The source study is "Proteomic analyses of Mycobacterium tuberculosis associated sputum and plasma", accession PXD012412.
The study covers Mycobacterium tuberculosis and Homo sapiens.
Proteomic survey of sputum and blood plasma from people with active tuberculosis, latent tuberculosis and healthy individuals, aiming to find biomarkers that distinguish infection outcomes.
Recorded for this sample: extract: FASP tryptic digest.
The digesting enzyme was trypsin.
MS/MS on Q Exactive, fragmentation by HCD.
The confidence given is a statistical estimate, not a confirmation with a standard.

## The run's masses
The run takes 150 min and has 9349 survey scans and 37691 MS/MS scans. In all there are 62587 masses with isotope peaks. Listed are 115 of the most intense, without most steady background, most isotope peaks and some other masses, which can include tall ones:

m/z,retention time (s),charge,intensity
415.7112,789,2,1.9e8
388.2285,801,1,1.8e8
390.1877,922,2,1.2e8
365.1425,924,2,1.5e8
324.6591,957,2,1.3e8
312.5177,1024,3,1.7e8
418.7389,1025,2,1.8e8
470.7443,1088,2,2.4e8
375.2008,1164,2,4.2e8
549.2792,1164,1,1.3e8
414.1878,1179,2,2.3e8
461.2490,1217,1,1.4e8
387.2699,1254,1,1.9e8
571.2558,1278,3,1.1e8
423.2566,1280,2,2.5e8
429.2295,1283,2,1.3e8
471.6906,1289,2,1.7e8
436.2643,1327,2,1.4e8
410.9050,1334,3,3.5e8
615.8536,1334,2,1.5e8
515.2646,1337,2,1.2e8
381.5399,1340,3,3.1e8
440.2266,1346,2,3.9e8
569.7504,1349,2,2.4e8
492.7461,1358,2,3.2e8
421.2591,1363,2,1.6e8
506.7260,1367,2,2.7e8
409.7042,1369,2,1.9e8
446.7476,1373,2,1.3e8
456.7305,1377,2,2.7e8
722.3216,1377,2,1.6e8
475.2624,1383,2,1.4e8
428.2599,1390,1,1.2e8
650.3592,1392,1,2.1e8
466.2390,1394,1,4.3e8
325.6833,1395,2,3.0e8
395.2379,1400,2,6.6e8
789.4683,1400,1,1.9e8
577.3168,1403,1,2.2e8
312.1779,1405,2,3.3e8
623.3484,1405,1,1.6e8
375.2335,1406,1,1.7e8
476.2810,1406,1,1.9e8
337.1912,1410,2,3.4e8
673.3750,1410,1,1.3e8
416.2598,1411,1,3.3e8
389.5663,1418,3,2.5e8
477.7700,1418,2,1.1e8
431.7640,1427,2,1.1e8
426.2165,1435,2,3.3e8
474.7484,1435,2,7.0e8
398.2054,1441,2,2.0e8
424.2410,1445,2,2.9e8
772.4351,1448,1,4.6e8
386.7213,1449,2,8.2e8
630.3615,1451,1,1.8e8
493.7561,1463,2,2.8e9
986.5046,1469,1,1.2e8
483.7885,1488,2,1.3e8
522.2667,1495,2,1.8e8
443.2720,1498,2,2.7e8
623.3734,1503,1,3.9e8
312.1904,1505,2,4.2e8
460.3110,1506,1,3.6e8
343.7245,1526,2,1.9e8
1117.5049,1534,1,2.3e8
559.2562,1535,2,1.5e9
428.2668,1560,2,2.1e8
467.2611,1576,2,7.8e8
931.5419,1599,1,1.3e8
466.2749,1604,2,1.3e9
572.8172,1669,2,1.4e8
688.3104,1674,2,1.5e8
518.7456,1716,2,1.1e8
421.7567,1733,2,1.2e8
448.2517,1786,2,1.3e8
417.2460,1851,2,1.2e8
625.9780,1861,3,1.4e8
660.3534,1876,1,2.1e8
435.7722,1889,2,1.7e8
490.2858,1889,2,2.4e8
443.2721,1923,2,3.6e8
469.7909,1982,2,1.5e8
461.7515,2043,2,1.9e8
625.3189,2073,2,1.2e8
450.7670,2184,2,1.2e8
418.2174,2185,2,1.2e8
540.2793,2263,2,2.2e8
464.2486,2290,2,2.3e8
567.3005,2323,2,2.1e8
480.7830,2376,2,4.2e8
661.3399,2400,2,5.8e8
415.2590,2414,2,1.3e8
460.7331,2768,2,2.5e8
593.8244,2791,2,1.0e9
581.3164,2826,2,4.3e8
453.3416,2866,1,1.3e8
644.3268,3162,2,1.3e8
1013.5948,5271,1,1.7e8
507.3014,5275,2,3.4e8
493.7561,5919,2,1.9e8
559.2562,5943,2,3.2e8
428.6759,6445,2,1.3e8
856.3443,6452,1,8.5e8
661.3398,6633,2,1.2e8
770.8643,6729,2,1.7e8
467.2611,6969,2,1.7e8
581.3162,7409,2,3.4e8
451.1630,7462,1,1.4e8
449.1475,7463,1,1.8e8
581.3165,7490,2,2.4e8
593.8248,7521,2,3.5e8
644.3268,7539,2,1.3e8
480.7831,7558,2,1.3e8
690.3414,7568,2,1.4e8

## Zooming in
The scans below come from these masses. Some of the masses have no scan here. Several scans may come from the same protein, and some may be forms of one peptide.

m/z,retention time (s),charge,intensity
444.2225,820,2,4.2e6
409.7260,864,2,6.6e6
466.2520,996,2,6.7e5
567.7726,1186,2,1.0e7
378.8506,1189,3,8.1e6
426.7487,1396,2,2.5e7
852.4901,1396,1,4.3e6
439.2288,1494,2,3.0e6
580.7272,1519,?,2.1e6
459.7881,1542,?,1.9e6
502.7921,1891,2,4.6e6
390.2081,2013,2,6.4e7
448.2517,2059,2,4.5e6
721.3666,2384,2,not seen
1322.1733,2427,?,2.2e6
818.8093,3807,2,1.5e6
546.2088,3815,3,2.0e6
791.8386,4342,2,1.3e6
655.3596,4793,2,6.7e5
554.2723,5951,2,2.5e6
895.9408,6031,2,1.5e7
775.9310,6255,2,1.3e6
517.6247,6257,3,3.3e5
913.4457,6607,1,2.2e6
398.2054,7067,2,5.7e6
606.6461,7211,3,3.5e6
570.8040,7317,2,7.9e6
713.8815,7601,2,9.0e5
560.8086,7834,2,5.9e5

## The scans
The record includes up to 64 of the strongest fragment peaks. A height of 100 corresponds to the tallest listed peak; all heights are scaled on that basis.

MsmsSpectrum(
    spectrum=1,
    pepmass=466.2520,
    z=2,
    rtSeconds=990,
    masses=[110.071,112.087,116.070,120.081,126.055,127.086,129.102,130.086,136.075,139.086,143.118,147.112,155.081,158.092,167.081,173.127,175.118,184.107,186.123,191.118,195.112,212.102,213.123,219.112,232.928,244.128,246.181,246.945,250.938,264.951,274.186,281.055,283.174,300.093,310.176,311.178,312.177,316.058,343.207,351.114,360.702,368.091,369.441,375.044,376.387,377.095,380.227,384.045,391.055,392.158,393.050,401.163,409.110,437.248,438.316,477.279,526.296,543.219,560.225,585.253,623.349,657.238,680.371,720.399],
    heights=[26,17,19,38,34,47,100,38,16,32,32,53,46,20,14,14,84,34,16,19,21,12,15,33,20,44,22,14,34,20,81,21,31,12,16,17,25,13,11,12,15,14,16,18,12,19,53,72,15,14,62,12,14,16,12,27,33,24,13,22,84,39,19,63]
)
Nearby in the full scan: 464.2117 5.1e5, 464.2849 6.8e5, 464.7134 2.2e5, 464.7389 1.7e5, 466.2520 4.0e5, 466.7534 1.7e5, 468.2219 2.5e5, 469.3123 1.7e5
Peptide candidates: {"PGPPGPQGPK": 0.65, "other": 0.35}
Fragment matches: 129.10: y1-H2O+, 147.11: y1+, 127.09: a2+, 155.08: b2+, 130.09: y1-NH3+, 526.30: y5+, 283.17: y3-H2O+, 680.37: y7+

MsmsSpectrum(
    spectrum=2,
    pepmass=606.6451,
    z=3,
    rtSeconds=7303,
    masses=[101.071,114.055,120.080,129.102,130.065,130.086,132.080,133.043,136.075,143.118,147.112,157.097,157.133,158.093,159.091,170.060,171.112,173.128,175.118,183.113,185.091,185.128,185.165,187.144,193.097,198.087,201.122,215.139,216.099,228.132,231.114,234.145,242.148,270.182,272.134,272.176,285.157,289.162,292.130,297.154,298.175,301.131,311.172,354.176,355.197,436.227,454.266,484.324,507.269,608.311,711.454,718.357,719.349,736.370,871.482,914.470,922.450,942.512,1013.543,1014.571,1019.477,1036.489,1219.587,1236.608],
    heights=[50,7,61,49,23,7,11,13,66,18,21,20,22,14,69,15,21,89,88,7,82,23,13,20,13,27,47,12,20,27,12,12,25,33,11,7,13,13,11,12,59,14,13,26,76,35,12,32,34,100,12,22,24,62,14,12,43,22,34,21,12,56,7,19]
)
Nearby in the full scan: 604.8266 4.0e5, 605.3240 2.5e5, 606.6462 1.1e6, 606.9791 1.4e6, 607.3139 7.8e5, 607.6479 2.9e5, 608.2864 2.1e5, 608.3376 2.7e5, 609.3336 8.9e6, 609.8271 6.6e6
Peptide candidates: {"[+42.0106]-AALGVQSINWQTAFNR": 0.99}
Fragment matches: 608.31: y5+, 173.13: internal SI-CO, 175.12: y1+, 185.09: b2+, 355.20: b4+, 159.09: imm W, 736.37: y6+, 120.08: imm F, 298.18: b3+, 1036.49: y8+, 101.07: imm Q, 201.12: internal SI, 922.45: y7+, 436.23: y3+, 507.27: y4+, 270.18: a3+, 228.13: internal VQ, 198.09: internal QS-H2O, 242.15: internal ALG, 719.35: y6-NH3+, 185.13: internal AL, 157.13: internal AL-CO, 718.36: y6-H2O+, 171.11: internal LG, 157.10: a2+, 216.10: internal QS, 1236.61: y10+, 143.12: internal LG-CO, 158.09: y1-NH3+, 301.13: internal NW, 289.16: y2+, 285.16: internal GVQ, 454.27: b5+, 1019.48: y8-NH3+, 272.13: y2-NH3+, 183.11: internal SI-H2O, 114.06: b1+, 1219.59: y10-NH3+

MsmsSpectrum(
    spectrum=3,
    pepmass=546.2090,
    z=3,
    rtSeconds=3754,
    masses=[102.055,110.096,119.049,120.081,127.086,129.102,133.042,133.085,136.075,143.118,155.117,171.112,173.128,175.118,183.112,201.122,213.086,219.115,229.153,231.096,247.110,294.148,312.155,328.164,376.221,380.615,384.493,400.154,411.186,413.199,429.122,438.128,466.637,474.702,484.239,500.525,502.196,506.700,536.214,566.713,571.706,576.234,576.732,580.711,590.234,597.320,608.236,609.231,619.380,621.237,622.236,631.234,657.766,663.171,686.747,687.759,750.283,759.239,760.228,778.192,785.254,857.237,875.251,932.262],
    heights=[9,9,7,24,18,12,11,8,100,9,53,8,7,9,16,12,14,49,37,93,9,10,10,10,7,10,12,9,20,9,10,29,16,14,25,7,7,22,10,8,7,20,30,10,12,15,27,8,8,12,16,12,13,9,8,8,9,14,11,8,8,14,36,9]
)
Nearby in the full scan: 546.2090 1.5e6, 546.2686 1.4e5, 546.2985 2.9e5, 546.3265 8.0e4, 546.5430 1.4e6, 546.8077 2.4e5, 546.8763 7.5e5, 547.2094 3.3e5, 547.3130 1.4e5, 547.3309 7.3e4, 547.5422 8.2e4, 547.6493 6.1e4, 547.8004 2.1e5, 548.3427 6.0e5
Peptide candidates: {"M[+15.9949]VETALTPDAC[+57.0215]YPD with a calcium ion in place of two protons (+37.947 Da) (unlocalised)": 0.40, "other": 0.60}
Fragment matches: 136.08: imm Y, 231.10: y2+, 219.12: a2+, 875.25: y7+, 484.24: b5-CH4SO+, 183.11: b2-CH4SO+, 597.32: b6-CH4SO+, 213.09: y2-H2O+, 857.24: y7-H2O+, 133.04: imm C(cam), 312.16: b3-CH4SO+, 102.06: imm E, 247.11: b2+, 778.19: y6+

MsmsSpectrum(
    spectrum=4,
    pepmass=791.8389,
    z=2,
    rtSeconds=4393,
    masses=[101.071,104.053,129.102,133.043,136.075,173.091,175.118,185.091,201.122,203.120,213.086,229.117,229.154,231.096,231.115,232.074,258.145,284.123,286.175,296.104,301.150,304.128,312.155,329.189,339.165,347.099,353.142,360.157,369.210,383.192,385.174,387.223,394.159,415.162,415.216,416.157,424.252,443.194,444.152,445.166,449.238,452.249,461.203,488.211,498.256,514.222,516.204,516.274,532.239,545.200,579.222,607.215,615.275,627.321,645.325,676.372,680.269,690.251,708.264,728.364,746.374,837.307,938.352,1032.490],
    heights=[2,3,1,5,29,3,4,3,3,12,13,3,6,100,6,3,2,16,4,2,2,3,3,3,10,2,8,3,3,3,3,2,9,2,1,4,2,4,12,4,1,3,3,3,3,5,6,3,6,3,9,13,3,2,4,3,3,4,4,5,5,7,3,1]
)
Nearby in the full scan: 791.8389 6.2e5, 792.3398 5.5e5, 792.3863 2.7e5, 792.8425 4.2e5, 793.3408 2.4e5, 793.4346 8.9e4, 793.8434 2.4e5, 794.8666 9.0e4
Peptide candidates: {"MVETALTPDAC[+57.0215]YPD": 0.99}
Fragment matches: 231.10: y2+, 136.08: imm Y, 284.12: internal PDA, 607.22: y5-H2O+, 213.09: y2-H2O+, 444.15: internal PDAC[+57.0215], 203.12: a2+, 394.16: y3+, 837.31: y7+, 532.24: b5+, 231.12: b2+, 746.37: b7+, 133.04: imm C(cam), 728.36: b7-H2O+, 286.18: internal TAL, 443.19: b4-H2O+, 645.33: b6+, 201.12: internal VE-CO, 229.12: internal VE, 360.16: b3+, 104.05: imm M, 461.20: b4+, 173.09: internal TA, 232.07: internal AC[+57.0215], 938.35: y8+, 347.10: internal DAC[+57.0215], 387.22: internal TALT, 415.22: internal ETAL

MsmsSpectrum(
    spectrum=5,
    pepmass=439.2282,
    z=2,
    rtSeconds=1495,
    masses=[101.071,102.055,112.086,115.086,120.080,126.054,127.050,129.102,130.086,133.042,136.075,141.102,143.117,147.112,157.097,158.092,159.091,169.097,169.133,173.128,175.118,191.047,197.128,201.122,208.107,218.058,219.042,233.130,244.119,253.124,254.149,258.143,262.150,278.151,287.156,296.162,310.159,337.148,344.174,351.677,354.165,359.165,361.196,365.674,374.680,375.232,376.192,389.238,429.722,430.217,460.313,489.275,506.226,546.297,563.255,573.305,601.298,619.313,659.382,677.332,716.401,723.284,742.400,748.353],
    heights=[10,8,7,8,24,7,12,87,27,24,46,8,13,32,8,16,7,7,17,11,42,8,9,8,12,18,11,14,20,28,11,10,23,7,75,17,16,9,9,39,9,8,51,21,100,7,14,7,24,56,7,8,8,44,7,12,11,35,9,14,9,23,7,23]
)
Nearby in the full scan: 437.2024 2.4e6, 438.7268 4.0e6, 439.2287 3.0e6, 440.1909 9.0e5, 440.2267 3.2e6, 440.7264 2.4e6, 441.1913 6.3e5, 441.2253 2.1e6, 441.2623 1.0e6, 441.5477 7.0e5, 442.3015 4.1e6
Peptide candidates: {"KPIDM[+15.9949]EK picked at isotope +1": 0.80, "other": 0.20}
Fragment matches: 374.68: y6++, 129.10: y1-H2O+, 430.22: prec-NH3++, 147.11: y1+, 130.09: y1-NH3+, 429.72: prec-H2O++, 748.35: y6+, 365.67: b6++, 573.31: a5+, 601.30: b5+, 258.14: y2-H2O+, 102.06: imm E

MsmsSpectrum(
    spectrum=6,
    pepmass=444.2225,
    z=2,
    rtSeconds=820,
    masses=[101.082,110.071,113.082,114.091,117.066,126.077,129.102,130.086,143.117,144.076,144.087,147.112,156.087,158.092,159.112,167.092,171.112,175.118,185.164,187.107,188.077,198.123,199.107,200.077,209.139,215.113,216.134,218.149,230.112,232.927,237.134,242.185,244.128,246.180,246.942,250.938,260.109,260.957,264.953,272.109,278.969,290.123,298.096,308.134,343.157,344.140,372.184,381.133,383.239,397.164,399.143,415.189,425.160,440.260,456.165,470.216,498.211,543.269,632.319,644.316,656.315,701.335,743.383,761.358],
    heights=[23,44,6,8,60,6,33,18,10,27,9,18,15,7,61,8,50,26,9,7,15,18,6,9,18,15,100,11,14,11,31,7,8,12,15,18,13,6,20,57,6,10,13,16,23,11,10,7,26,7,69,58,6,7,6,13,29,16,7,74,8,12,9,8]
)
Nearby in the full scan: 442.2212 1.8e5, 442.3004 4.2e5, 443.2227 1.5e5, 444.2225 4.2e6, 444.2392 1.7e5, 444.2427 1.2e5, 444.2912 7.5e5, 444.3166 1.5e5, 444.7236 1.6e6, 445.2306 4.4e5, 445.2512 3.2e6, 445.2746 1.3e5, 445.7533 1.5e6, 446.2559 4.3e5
Peptide candidates: {"[+57.0215]-SVTC[+57.0215]HVK": 0.85, "other": 0.15}
Fragment matches: 216.13: a2+, 644.32: y5+, 399.14: internal TC[+57.0215]H, 117.07: a1+, 110.07: imm H, 129.10: y1-H2O+, 498.21: internal VTC[+57.0215]H, 383.24: y3+, 147.11: y1+, 130.09: y1-NH3+, 543.27: y4+, 246.18: y2+, 743.38: y6+, 244.13: b2+, 397.16: internal C[+57.0215]HV, 381.13: internal TC[+57.0215]H-H2O

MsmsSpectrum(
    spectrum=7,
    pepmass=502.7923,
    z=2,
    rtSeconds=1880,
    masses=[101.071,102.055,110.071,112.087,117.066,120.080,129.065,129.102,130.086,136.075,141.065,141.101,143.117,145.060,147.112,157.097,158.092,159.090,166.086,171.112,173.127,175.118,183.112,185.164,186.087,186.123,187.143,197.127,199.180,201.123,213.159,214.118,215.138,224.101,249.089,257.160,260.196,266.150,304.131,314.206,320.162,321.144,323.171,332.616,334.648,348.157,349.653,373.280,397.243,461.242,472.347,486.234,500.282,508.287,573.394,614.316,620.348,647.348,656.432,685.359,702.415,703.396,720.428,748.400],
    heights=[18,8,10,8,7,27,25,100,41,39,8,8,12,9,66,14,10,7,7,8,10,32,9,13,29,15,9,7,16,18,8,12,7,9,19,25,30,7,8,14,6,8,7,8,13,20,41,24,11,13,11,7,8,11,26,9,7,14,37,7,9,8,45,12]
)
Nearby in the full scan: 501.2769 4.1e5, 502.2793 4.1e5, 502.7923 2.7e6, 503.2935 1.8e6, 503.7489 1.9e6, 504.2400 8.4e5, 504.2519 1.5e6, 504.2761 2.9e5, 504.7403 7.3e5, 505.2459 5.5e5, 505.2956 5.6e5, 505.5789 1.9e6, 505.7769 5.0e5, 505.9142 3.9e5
Peptide candidates: {"AGGVM[+15.9949]TVLIK": 0.99}
Fragment matches: 129.10: y1-H2O+, 147.11: y1+, 720.43: y6+, 130.09: y1-NH3+, 656.43: y6-CH4SO+, 260.20: y2+, 186.09: b3+, 573.39: y5+, 129.07: b2+, 373.28: y3+, 348.16: internal VM[+15.9949]T, 101.07: a2+, 314.21: internal TVL, 461.24: internal M[+15.9949]TVL, 214.12: internal GGV, 472.35: y4+, 158.09: a3+, 702.42: y6-H2O+, 703.40: y6-NH3+, 304.13: internal GVM[+15.9949]

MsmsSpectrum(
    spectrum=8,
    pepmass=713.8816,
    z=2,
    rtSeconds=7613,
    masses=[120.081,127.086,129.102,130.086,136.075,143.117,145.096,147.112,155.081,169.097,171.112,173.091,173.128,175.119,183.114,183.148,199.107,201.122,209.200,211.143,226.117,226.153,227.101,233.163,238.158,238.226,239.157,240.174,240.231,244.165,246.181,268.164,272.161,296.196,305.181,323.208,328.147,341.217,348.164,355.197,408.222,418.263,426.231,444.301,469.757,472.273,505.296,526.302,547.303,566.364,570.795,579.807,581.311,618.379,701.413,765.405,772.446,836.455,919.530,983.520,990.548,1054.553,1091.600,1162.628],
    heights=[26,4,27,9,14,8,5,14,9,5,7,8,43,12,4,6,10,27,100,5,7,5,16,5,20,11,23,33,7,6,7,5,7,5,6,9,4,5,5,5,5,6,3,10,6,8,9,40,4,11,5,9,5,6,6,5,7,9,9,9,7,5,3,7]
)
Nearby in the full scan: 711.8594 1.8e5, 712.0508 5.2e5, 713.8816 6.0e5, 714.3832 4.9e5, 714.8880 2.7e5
Peptide candidates: {"SIATAFAM[+15.9949]LSLGTK": 0.99}
Fragment matches: 173.13: a2+, 129.10: y1-H2O+, 201.12: b2+, 120.08: imm F, 147.11: y1+, 130.09: y1-NH3+, 836.46: y8+, 505.30: y5+, 983.52: y9+, 272.16: b3+, 305.18: y3+, 701.41: y7-CH4SO+, 618.38: y6+, 244.17: a3+, 418.26: y4+, 355.20: b4-H2O+, 765.41: y7+, 1054.55: y10+, 183.11: b2-H2O+, 1091.60: y11-CH4SO+, 426.23: b5-H2O+

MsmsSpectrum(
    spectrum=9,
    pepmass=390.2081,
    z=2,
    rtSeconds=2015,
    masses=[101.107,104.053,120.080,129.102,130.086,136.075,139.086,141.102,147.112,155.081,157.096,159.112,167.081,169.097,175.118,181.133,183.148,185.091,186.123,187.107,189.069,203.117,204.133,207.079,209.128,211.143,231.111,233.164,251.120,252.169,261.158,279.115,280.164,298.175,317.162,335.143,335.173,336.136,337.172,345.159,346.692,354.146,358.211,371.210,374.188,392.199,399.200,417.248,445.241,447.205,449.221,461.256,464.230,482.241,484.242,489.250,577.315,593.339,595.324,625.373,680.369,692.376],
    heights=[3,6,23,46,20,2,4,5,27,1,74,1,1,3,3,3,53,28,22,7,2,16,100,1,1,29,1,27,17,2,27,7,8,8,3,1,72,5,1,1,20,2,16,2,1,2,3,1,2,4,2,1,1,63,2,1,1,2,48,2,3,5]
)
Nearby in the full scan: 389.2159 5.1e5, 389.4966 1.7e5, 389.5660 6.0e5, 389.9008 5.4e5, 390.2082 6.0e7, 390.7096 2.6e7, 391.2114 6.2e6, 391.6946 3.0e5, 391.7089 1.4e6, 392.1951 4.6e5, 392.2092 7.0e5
Peptide candidates: {"SPLFMGK": 0.99}
Fragment matches: 204.13: y2+, 157.10: a2+, 335.17: y3+, 482.24: y4+, 183.15: internal PL-CO, 595.32: y5+, 129.10: y1-H2O+, 211.14: internal PL, 185.09: b2+, 233.16: internal LF-CO, 147.11: y1+, 261.16: internal LF, 120.08: imm F, 186.12: y2-H2O+, 346.69: y6++, 130.09: y1-NH3+, 251.12: internal FM-CO, 358.21: internal PLF, 298.18: b3+, 280.16: b3-H2O+, 187.11: y2-NH3+, 279.12: internal FM, 104.05: imm M, 336.14: internal FMG, 692.38: y6+, 317.16: y3-H2O+, 101.11: imm K, 449.22: internal LFMG, 189.07: internal MG, 392.20: internal LFM, 445.24: b4+, 489.25: internal PLFM, 417.25: a4+, 167.08: b2-H2O+, 464.23: y4-H2O+

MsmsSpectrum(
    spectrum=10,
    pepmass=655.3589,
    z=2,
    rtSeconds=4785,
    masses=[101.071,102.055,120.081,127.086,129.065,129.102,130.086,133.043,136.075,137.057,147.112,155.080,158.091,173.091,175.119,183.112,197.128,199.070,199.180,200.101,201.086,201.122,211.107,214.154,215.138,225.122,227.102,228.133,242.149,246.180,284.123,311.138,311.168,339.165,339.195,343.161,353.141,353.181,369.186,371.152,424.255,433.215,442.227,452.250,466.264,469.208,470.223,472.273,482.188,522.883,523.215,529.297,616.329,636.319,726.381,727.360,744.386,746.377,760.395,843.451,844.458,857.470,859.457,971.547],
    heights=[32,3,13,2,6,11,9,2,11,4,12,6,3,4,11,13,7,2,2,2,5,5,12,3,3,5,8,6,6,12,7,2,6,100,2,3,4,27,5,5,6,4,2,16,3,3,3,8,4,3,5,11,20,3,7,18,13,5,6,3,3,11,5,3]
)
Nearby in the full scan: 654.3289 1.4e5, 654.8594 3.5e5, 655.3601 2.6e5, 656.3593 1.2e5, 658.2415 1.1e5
Peptide candidates: {"KHFM[+15.9949]ALIFSAK picked at isotope +1": 0.35, "other": 0.65}
Fragment matches: 727.36: b6-NH3+, 452.25: y4+, 744.39: b6+, 120.08: imm F, 147.11: y1+, 857.47: b7+, 129.10: y1-H2O+, 130.09: y1-NH3+, 726.38: b6-H2O+, 201.12: y2-NH3+

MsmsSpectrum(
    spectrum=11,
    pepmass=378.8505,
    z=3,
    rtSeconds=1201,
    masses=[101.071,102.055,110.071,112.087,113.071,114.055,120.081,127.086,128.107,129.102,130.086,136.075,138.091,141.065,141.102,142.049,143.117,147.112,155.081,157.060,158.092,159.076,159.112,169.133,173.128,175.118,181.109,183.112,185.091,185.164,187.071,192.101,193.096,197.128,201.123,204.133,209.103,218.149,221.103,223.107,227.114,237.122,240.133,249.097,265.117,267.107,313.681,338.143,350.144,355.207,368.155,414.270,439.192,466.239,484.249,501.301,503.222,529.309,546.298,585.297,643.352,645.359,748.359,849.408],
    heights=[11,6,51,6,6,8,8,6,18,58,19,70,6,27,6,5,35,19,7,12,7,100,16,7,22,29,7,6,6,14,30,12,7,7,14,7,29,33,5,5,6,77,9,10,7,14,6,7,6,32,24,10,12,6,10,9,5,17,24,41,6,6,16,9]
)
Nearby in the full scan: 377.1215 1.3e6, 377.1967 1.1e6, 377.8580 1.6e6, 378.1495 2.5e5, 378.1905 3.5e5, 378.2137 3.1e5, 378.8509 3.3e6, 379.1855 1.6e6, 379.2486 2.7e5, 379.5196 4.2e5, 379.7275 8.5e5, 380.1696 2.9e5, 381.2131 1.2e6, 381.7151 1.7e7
Peptide candidates: {"DAVTYTEHAK": 0.99}
Fragment matches: 159.08: a2+, 237.12: internal TY-CO, 136.08: imm Y, 129.10: y1-H2O+, 110.07: imm H, 585.30: y5+, 218.15: y2+, 355.21: y3+, 187.07: b2+, 209.10: internal HA, 368.16: internal TEH, 130.09: y1-NH3+, 147.11: y1+, 748.36: y6+, 267.11: internal EH, 201.12: y2-NH3+, 439.19: internal TEHA, 484.25: y4+, 249.10: internal EH-H2O, 849.41: y7+, 181.11: internal HA-CO, 265.12: internal TY, 338.14: internal EHA, 466.24: y4-H2O+, 350.14: internal TEH-H2O, 102.06: imm E

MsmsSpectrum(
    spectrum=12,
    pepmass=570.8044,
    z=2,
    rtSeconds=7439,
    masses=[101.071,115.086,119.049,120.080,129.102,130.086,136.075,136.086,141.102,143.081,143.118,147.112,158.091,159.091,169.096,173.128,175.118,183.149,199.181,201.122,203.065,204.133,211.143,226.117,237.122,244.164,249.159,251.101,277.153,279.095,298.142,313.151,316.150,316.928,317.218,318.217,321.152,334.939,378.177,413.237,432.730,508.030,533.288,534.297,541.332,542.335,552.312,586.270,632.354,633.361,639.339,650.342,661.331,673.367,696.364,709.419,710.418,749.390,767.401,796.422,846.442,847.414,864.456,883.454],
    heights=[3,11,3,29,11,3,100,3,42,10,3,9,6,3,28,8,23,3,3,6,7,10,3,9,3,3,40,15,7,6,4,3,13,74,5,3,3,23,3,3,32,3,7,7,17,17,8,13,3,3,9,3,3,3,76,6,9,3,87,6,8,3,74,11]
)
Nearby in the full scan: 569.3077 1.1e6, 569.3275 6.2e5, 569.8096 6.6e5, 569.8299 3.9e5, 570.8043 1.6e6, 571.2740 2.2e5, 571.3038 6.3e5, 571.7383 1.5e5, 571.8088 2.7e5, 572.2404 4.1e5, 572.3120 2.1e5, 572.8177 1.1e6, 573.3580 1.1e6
Peptide candidates: {"LYPAGSTIYR": 0.99}
Fragment matches: 136.08: imm Y, 767.40: y7+, 696.36: y6+, 864.46: y8+, 141.10: internal PA-CO, 249.16: a2+, 432.73: y8++, 169.10: internal PA, 175.12: y1+, 226.12: internal PAG, 639.34: y5+, 846.44: y8-H2O+, 552.31: y4+, 534.30: y4-H2O+, 277.15: b2+, 158.09: y1-NH3+, 749.39: y7-H2O+, 321.15: y2-NH3+, 313.15: internal PAGS

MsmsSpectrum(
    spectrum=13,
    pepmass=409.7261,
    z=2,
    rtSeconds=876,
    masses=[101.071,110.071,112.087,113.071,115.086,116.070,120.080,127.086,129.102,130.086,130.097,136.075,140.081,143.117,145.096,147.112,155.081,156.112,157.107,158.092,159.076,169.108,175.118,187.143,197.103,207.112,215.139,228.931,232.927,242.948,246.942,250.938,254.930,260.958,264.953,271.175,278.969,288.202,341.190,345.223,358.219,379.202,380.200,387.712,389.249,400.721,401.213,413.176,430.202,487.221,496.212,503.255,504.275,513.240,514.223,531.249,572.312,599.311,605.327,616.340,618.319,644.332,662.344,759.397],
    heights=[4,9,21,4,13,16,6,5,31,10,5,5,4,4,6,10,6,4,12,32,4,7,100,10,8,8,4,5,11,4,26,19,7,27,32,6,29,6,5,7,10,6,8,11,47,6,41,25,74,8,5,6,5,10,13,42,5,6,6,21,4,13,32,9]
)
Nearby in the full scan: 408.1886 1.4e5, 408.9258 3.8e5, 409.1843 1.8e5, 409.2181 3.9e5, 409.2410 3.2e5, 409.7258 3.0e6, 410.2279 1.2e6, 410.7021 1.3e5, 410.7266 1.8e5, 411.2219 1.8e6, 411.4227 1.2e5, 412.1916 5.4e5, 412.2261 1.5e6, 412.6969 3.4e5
Peptide candidates: {"RGTDTLR": 0.99}
Fragment matches: 175.12: y1+, 430.20: b4+, 389.25: y3+, 531.25: b5+, 401.21: prec-NH3++, 662.34: y6+, 158.09: y1-NH3+, 413.18: b4-NH3+, 616.34: a6+, 112.09: imm R-NH3, 644.33: b6+, 514.22: b5-NH3+, 157.11: y1-H2O+, 187.14: internal TL-CO, 513.24: b5-H2O+, 197.10: b2-NH3+, 400.72: prec-H2O++, 288.20: y2+, 605.33: y5+, 271.18: y2-NH3+, 503.26: a5+, 504.28: y4+, 159.08: internal GT, 215.14: internal TL

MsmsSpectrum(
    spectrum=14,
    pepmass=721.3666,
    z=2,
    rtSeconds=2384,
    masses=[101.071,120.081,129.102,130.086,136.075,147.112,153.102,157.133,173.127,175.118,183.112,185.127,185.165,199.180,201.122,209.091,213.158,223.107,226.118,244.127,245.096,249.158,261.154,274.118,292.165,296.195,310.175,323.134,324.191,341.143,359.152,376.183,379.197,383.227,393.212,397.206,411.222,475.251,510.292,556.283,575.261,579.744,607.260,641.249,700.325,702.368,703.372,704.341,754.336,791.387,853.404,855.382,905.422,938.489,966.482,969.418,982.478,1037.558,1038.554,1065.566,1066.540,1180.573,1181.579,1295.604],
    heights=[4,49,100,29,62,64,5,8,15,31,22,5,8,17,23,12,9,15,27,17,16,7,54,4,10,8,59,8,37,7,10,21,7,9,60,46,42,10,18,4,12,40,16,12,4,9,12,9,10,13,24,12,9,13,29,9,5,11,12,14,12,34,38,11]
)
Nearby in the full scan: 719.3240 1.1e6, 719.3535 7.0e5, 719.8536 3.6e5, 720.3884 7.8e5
Peptide candidates: no reliable match

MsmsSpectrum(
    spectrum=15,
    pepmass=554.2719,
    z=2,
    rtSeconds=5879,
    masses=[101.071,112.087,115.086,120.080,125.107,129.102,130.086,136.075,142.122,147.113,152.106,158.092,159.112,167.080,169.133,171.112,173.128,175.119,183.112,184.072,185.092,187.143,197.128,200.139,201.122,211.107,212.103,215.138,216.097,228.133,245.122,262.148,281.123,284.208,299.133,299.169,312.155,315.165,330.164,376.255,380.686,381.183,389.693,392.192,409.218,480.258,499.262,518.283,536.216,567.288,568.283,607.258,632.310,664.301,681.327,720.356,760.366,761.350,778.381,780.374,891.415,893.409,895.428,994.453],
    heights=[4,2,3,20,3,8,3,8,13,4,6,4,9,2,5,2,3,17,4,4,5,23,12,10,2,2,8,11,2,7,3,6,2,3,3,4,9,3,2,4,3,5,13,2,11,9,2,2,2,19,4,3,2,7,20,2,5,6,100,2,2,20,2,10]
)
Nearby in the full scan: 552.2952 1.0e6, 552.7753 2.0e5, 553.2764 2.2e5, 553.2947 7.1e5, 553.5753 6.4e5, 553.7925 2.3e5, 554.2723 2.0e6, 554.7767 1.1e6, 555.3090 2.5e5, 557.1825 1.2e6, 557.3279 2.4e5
Peptide candidates: {"LTDPNSAFSR": 0.99}
Fragment matches: 778.38: y7+, 187.14: a2+, 120.08: imm F, 893.41: y8+, 681.33: y6+, 567.29: y5+, 175.12: y1+, 389.69: y7++, 197.13: b2-H2O+, 409.22: y3+, 215.14: b2+, 994.45: y9+, 480.26: y4+, 312.16: b3-H2O+, 212.10: internal PN, 664.30: y6-NH3+, 761.35: y7-NH3+, 262.15: y2+, 760.37: y7-H2O+, 381.18: y7-NH3++, 158.09: y1-NH3+, 380.69: y7-H2O++, 299.13: internal PNS, 245.12: y2-NH3+, 392.19: y3-NH3+, 112.09: imm R-NH3, 330.16: b3+, 281.12: internal PNS-H2O

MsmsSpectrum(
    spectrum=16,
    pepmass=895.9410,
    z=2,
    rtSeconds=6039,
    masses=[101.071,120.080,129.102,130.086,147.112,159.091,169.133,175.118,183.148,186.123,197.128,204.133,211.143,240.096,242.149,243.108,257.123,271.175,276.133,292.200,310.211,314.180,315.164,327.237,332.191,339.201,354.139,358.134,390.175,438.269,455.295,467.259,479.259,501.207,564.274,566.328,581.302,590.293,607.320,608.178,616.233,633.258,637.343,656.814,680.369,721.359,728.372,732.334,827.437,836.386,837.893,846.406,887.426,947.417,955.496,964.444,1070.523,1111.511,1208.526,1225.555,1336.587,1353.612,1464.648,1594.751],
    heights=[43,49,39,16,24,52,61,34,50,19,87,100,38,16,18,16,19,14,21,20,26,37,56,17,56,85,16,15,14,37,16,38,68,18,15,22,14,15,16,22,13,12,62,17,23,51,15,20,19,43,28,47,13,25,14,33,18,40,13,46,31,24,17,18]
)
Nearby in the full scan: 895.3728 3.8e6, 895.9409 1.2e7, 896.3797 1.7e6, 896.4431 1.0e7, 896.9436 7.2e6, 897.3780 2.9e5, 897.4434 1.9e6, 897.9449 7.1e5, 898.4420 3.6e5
Peptide candidates: {"VPLQQNFQDNQFQGK": 0.99}
Fragment matches: 204.13: y2+, 197.13: b2+, 339.20: internal PLQ, 479.26: y4+, 169.13: a2+, 315.16: y3-NH3+, 332.19: y3+, 721.36: y6+, 183.15: internal PL-CO, 120.08: imm F, 846.41: y14++, 1225.56: y10+, 101.07: imm Q, 836.39: y7+, 1111.51: y9+, 129.10: y1-H2O+, 467.26: internal PLQQ, 211.14: internal PL, 314.18: y3-H2O+, 438.27: b4+, 964.44: y8+, 1336.59: y11-NH3+, 837.89: y14-NH3++, 310.21: b3+, 947.42: y8-NH3+, 1353.61: y11+, 147.11: y1+, 680.37: b6+, 566.33: b5+, 276.13: internal FQ, 732.33: y12-H2O++, 292.20: b3-H2O+, 186.12: y2-H2O+, 827.44: b7+, 257.12: internal QQ, 1070.52: b9+, 1594.75: y13+, 242.15: internal LQ, 1464.65: y12-NH3+, 130.09: y1-NH3+, 607.32: y5+, 243.11: internal QN, 728.37: internal PLQQNF, 358.13: internal QDN, 590.29: y5-NH3+, 390.18: internal QNF, 581.30: internal PLQQN, 955.50: b8+, 887.43: prec-NH3++, 1208.53: y10-NH3+

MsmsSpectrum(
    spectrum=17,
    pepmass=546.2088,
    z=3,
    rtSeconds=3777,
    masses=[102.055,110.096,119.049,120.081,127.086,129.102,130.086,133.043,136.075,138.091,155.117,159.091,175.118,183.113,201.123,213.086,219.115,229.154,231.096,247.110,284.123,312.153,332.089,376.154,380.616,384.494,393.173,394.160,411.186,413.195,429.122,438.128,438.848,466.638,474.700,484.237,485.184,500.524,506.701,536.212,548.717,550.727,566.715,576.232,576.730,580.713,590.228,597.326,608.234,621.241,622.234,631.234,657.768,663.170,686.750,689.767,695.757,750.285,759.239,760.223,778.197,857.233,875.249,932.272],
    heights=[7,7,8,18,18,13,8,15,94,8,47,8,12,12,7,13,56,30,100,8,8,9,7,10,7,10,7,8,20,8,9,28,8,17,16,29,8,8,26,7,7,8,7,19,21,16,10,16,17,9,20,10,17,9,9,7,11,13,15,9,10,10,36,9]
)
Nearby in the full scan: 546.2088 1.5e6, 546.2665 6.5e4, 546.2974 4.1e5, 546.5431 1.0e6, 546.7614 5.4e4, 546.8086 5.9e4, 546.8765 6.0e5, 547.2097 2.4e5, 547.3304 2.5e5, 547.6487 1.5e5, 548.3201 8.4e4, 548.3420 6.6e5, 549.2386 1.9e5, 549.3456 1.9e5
Peptide candidates: {"M[+15.9949]VETALTPDAC[+57.0215]YPD and a calcium ion in place of two protons (+37.947 Da), position not fixed by the fragments": 0.40, "other": 0.60}
Fragment matches: 231.10: y2+, 136.08: imm Y, 219.12: a2+, 875.25: y7+, 484.24: b5-CH4SO+, 597.33: b6-CH4SO+, 133.04: imm C(cam), 213.09: y2-H2O+, 183.11: b2-CH4SO+, 857.23: y7-H2O+, 376.15: b3+, 778.20: y6+, 312.15: b3-CH4SO+, 247.11: b2+, 394.16: y3+, 102.06: imm E

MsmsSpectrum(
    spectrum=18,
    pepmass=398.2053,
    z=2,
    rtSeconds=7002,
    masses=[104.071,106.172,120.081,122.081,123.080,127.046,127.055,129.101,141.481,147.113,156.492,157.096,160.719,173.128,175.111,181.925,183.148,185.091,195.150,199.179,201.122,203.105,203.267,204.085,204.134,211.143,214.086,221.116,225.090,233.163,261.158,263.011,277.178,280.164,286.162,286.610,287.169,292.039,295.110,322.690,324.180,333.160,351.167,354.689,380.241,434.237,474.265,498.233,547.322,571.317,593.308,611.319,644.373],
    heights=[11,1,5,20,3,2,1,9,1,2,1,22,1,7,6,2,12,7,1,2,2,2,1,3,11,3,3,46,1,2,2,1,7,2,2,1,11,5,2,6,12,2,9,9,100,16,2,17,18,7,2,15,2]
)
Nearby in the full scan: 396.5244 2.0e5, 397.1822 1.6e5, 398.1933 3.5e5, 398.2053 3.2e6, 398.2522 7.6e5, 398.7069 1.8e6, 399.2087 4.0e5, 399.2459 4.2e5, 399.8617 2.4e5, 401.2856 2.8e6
Compared with scan 9, the neutral mass is about 15.99 Da heavier. Recurring here: that scan's b2+, y1+ and y2+. Shifted by that mass, divided by the ion's charge: scan 9's y3+ to 351.17, y4+ to 498.23, y5+ to 611.32, y6++ to 354.69.
Peptide candidates: {"SPLFM[+15.9949]GK": 0.99}
Fragment matches: 157.10: a2+, 547.32: y5-CH4SO+, 498.23: y4+, 434.24: y4-CH4SO+, 611.32: y5+, 287.17: y3-CH4SO+, 204.13: y2+, 351.17: y3+, 129.10: y1-H2O+, 354.69: y6++, 185.09: b2+, 322.69: y6-CH4SO++, 120.08: imm F, 644.37: y6-CH4SO+, 333.16: y3-H2O+, 147.11: y1+, 280.16: b3-H2O+

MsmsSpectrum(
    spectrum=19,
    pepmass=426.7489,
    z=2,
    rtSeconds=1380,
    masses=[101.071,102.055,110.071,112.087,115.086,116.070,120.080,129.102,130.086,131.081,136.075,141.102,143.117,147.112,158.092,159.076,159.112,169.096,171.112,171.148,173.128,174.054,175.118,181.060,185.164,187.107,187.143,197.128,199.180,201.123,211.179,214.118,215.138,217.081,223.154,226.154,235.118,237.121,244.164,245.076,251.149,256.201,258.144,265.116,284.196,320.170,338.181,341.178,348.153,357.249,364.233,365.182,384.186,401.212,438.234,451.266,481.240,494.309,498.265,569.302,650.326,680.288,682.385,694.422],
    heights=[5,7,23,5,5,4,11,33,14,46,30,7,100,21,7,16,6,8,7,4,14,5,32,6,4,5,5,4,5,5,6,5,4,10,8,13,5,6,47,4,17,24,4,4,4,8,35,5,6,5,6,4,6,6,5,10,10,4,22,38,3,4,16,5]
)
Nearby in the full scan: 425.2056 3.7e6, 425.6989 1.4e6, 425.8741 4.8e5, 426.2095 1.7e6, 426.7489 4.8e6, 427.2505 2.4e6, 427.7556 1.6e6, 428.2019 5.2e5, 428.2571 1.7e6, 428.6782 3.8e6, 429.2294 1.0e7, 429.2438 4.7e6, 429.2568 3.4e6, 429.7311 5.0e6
Peptide candidates: {"SASLHLPK": 0.99}
Fragment matches: 244.16: y2+, 131.08: a2+, 338.18: internal SLH, 129.10: y1-H2O+, 110.07: imm H, 147.11: y1+, 159.08: b2+, 130.09: y1-NH3+, 226.15: y2-H2O+, 451.27: internal SLHL, 320.17: internal SLH-H2O, 364.23: internal LHL, 694.42: y6+, 357.25: y3+, 341.18: b4-H2O+, 494.31: y4+

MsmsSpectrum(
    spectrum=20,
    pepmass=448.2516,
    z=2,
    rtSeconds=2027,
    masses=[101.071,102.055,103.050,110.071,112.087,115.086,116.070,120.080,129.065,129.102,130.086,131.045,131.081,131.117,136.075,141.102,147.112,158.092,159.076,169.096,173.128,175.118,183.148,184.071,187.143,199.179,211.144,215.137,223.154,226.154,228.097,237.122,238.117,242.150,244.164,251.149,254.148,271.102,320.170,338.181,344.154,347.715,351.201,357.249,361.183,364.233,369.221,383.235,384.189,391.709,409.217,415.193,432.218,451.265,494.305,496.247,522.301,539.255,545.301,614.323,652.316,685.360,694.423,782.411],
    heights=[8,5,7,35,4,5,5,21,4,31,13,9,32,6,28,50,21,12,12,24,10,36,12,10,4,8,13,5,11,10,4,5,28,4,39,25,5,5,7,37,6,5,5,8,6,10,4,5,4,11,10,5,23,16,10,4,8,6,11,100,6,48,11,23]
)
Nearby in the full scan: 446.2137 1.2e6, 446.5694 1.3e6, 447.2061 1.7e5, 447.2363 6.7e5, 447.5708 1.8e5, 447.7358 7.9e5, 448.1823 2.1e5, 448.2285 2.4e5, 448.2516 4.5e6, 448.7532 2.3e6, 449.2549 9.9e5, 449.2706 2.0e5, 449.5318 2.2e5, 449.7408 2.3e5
Against scan 19, the neutral mass is about 43.01 Da heavier. Recurring here: that scan's y1+, y2+, y3+, y4+ and y6+.
Peptide candidates: {"[+43.0058]-SASLHLPK": 0.90}
Fragment matches: 244.16: y2+, 110.07: imm H, 129.10: y1-H2O+, 147.11: y1+, 130.09: y1-NH3+, 694.42: y6+, 184.07: b2-H2O+, 226.15: y2-H2O+, 494.31: y4+, 131.05: b1+, 357.25: y3+, 103.05: a1+, 539.26: b5+, 271.10: b3-H2O+, 347.72: y6++, 383.24: y7++, 384.19: b4-H2O+

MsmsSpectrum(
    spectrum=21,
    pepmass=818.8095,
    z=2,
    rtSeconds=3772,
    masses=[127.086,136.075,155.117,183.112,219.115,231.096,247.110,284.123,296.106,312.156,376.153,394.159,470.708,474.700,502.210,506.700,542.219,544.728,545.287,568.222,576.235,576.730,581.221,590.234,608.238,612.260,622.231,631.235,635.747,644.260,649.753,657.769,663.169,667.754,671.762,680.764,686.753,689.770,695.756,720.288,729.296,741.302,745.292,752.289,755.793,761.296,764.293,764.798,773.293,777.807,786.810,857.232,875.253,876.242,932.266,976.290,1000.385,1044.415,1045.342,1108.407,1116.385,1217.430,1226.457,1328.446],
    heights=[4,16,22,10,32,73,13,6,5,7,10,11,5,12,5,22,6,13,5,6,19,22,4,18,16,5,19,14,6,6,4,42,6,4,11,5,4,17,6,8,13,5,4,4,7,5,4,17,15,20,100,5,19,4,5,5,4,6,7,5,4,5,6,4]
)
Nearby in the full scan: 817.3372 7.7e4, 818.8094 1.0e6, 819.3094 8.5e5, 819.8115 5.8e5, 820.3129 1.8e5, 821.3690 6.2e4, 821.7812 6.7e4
Peptide candidates: {"M[+15.9949]VETALTPDAC[+57.0215]YPD with a calcium ion in place of two protons (+37.947 Da) (unlocalised)": 0.40, "other": 0.60}
Fragment matches: 786.81: prec-CH4SO++, 231.10: y2+, 219.12: a2+, 875.25: y7+, 136.08: imm Y, 247.11: b2+, 394.16: y3+, 183.11: b2-CH4SO+, 376.15: b3+, 312.16: b3-CH4SO+, 976.29: y8+, 857.23: y7-H2O+

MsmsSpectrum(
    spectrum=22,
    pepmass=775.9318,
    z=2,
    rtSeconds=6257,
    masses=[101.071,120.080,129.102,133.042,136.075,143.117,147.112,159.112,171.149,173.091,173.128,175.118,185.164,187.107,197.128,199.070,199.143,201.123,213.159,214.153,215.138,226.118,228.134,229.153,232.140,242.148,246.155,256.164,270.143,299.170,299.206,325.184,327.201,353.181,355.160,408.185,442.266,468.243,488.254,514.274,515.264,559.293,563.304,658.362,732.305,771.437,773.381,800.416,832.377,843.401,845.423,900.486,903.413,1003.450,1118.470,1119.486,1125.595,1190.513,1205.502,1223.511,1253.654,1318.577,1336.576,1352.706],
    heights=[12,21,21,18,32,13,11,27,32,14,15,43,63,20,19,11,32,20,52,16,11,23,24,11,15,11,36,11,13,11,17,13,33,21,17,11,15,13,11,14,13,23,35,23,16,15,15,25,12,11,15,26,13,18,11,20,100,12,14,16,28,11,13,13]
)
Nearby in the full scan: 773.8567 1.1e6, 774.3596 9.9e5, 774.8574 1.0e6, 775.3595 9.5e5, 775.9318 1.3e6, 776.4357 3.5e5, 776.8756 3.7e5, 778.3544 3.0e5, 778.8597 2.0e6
Peptide candidates: {"VVVGAPQEIVAANQR": 0.99}
Fragment matches: 1125.60: y10+, 175.12: y1+, 563.30: y10++, 327.20: internal VVGA, 171.15: a2+, 199.14: b2+, 1253.65: y12+, 900.49: y8+, 228.13: internal VGA, 559.29: y5+, 226.12: internal GAP, 658.36: y6+, 355.16: internal PQE, 771.44: y7+, 468.24: internal PQEI, 325.18: internal VGAP, 101.07: imm Q, 242.15: internal VAA, 488.25: y4+, 256.16: internal VVG

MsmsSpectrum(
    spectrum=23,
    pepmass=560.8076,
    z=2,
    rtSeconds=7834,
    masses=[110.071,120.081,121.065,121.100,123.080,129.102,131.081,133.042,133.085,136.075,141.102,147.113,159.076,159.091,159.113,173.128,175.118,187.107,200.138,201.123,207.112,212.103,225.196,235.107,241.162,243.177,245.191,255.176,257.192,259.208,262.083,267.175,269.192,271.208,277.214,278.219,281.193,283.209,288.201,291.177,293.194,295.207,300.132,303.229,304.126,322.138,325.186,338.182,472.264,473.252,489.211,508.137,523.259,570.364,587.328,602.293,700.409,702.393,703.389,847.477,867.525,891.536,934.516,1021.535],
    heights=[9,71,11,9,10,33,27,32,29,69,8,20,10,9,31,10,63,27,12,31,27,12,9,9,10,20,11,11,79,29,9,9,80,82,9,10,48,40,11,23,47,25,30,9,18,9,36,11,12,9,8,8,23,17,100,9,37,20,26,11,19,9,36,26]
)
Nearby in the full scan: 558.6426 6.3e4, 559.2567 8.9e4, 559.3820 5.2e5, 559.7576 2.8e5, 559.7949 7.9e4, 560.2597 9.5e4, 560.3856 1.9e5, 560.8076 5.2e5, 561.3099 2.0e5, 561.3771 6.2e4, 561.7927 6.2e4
Peptide candidates: {"VSSFLPW[+15.9949]IR": 0.70, "VSSFLP[+15.9949]WIR": 0.05, "other": 0.25}
The site of the modification is ambiguous.
Fragment matches for the leading candidate: 587.33: y4+, 120.08: imm F, 175.12: y1+, 700.41: y5+, 934.52: y7+, 159.11: a2+, 187.11: b2+, 1021.54: y8+, 304.13: internal SSF-H2O, 472.26: y3-H2O+, 847.48: y6+, 288.20: y2+, 159.09: imm W, 473.25: y3-NH3+, 322.14: internal SSF

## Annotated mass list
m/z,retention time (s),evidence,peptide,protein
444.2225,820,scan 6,[+57.0215]-SVTC[+57.0215]HVK,Immunoglobulin alpha-2 heavy chain (P0DOX2) (or a close relative)
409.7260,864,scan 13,RGTDTLR,CTSG
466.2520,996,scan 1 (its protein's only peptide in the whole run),PGPPGPQGPK (uncertain),"COL17A1, if the peptide is right (rests on one peptide)"
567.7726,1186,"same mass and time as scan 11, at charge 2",DAVTYTEHAK,H4C1
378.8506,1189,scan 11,DAVTYTEHAK,H4C1
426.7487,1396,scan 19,SASLHLPK,SERPINA1
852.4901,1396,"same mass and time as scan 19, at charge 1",SASLHLPK,SERPINA1
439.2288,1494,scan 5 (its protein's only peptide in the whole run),KPIDM[+15.9949]EK picked at isotope +1 (uncertain),"TRAPPC10, if the peptide is right (rests on one peptide)"
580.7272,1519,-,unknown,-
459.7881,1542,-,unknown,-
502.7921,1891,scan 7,AGGVM[+15.9949]TVLIK,HSPA8
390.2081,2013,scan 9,SPLFMGK,SERPINA1
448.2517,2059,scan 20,[+43.0058]-SASLHLPK,SERPINA1
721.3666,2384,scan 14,unknown,-
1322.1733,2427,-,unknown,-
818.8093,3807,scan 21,"M[+15.9949]VETALTPDAC[+57.0215]YPD and a calcium ion in place of two protons (+37.947 Da), position not fixed by the fragments (only a guess)","JCHAIN, if the peptide is right"
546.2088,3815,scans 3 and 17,"M[+15.9949]VETALTPDAC[+57.0215]YPD plus a calcium ion in place of two protons (+37.947 Da), site not determined (only a guess)","JCHAIN, if the peptide is right"
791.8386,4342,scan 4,MVETALTPDAC[+57.0215]YPD,JCHAIN
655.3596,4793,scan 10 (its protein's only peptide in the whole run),KHFM[+15.9949]ALIFSAK picked at isotope +1 (only a guess),"DIAPH3, if the peptide is right (rests on one peptide)"
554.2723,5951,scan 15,LTDPNSAFSR,MUC5B
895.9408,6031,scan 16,VPLQQNFQDNQFQGK,LCN2
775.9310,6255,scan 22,VVVGAPQEIVAANQR,ITGAM
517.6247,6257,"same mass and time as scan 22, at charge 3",VVVGAPQEIVAANQR,ITGAM
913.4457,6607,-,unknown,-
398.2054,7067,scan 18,SPLFM[+15.9949]GK,SERPINA1
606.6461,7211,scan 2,[+42.0106]-AALGVQSINWQTAFNR,TGM3
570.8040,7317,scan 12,LYPAGSTIYR,MUC5AC
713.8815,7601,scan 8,SIATAFAM[+15.9949]LSLGTK,SERPINA1
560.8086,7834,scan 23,VSSFLPW[+15.9949]IR (uncertain),"CTSG, if the peptide is right"

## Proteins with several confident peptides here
- Scans 8, 9, 18, 19 and 20: 3 peptides of Alpha-1-antitrypsin (SERPINA1, P01009). These scans cover residues 80-93, 307-314 and 405-411 of its 418 residues.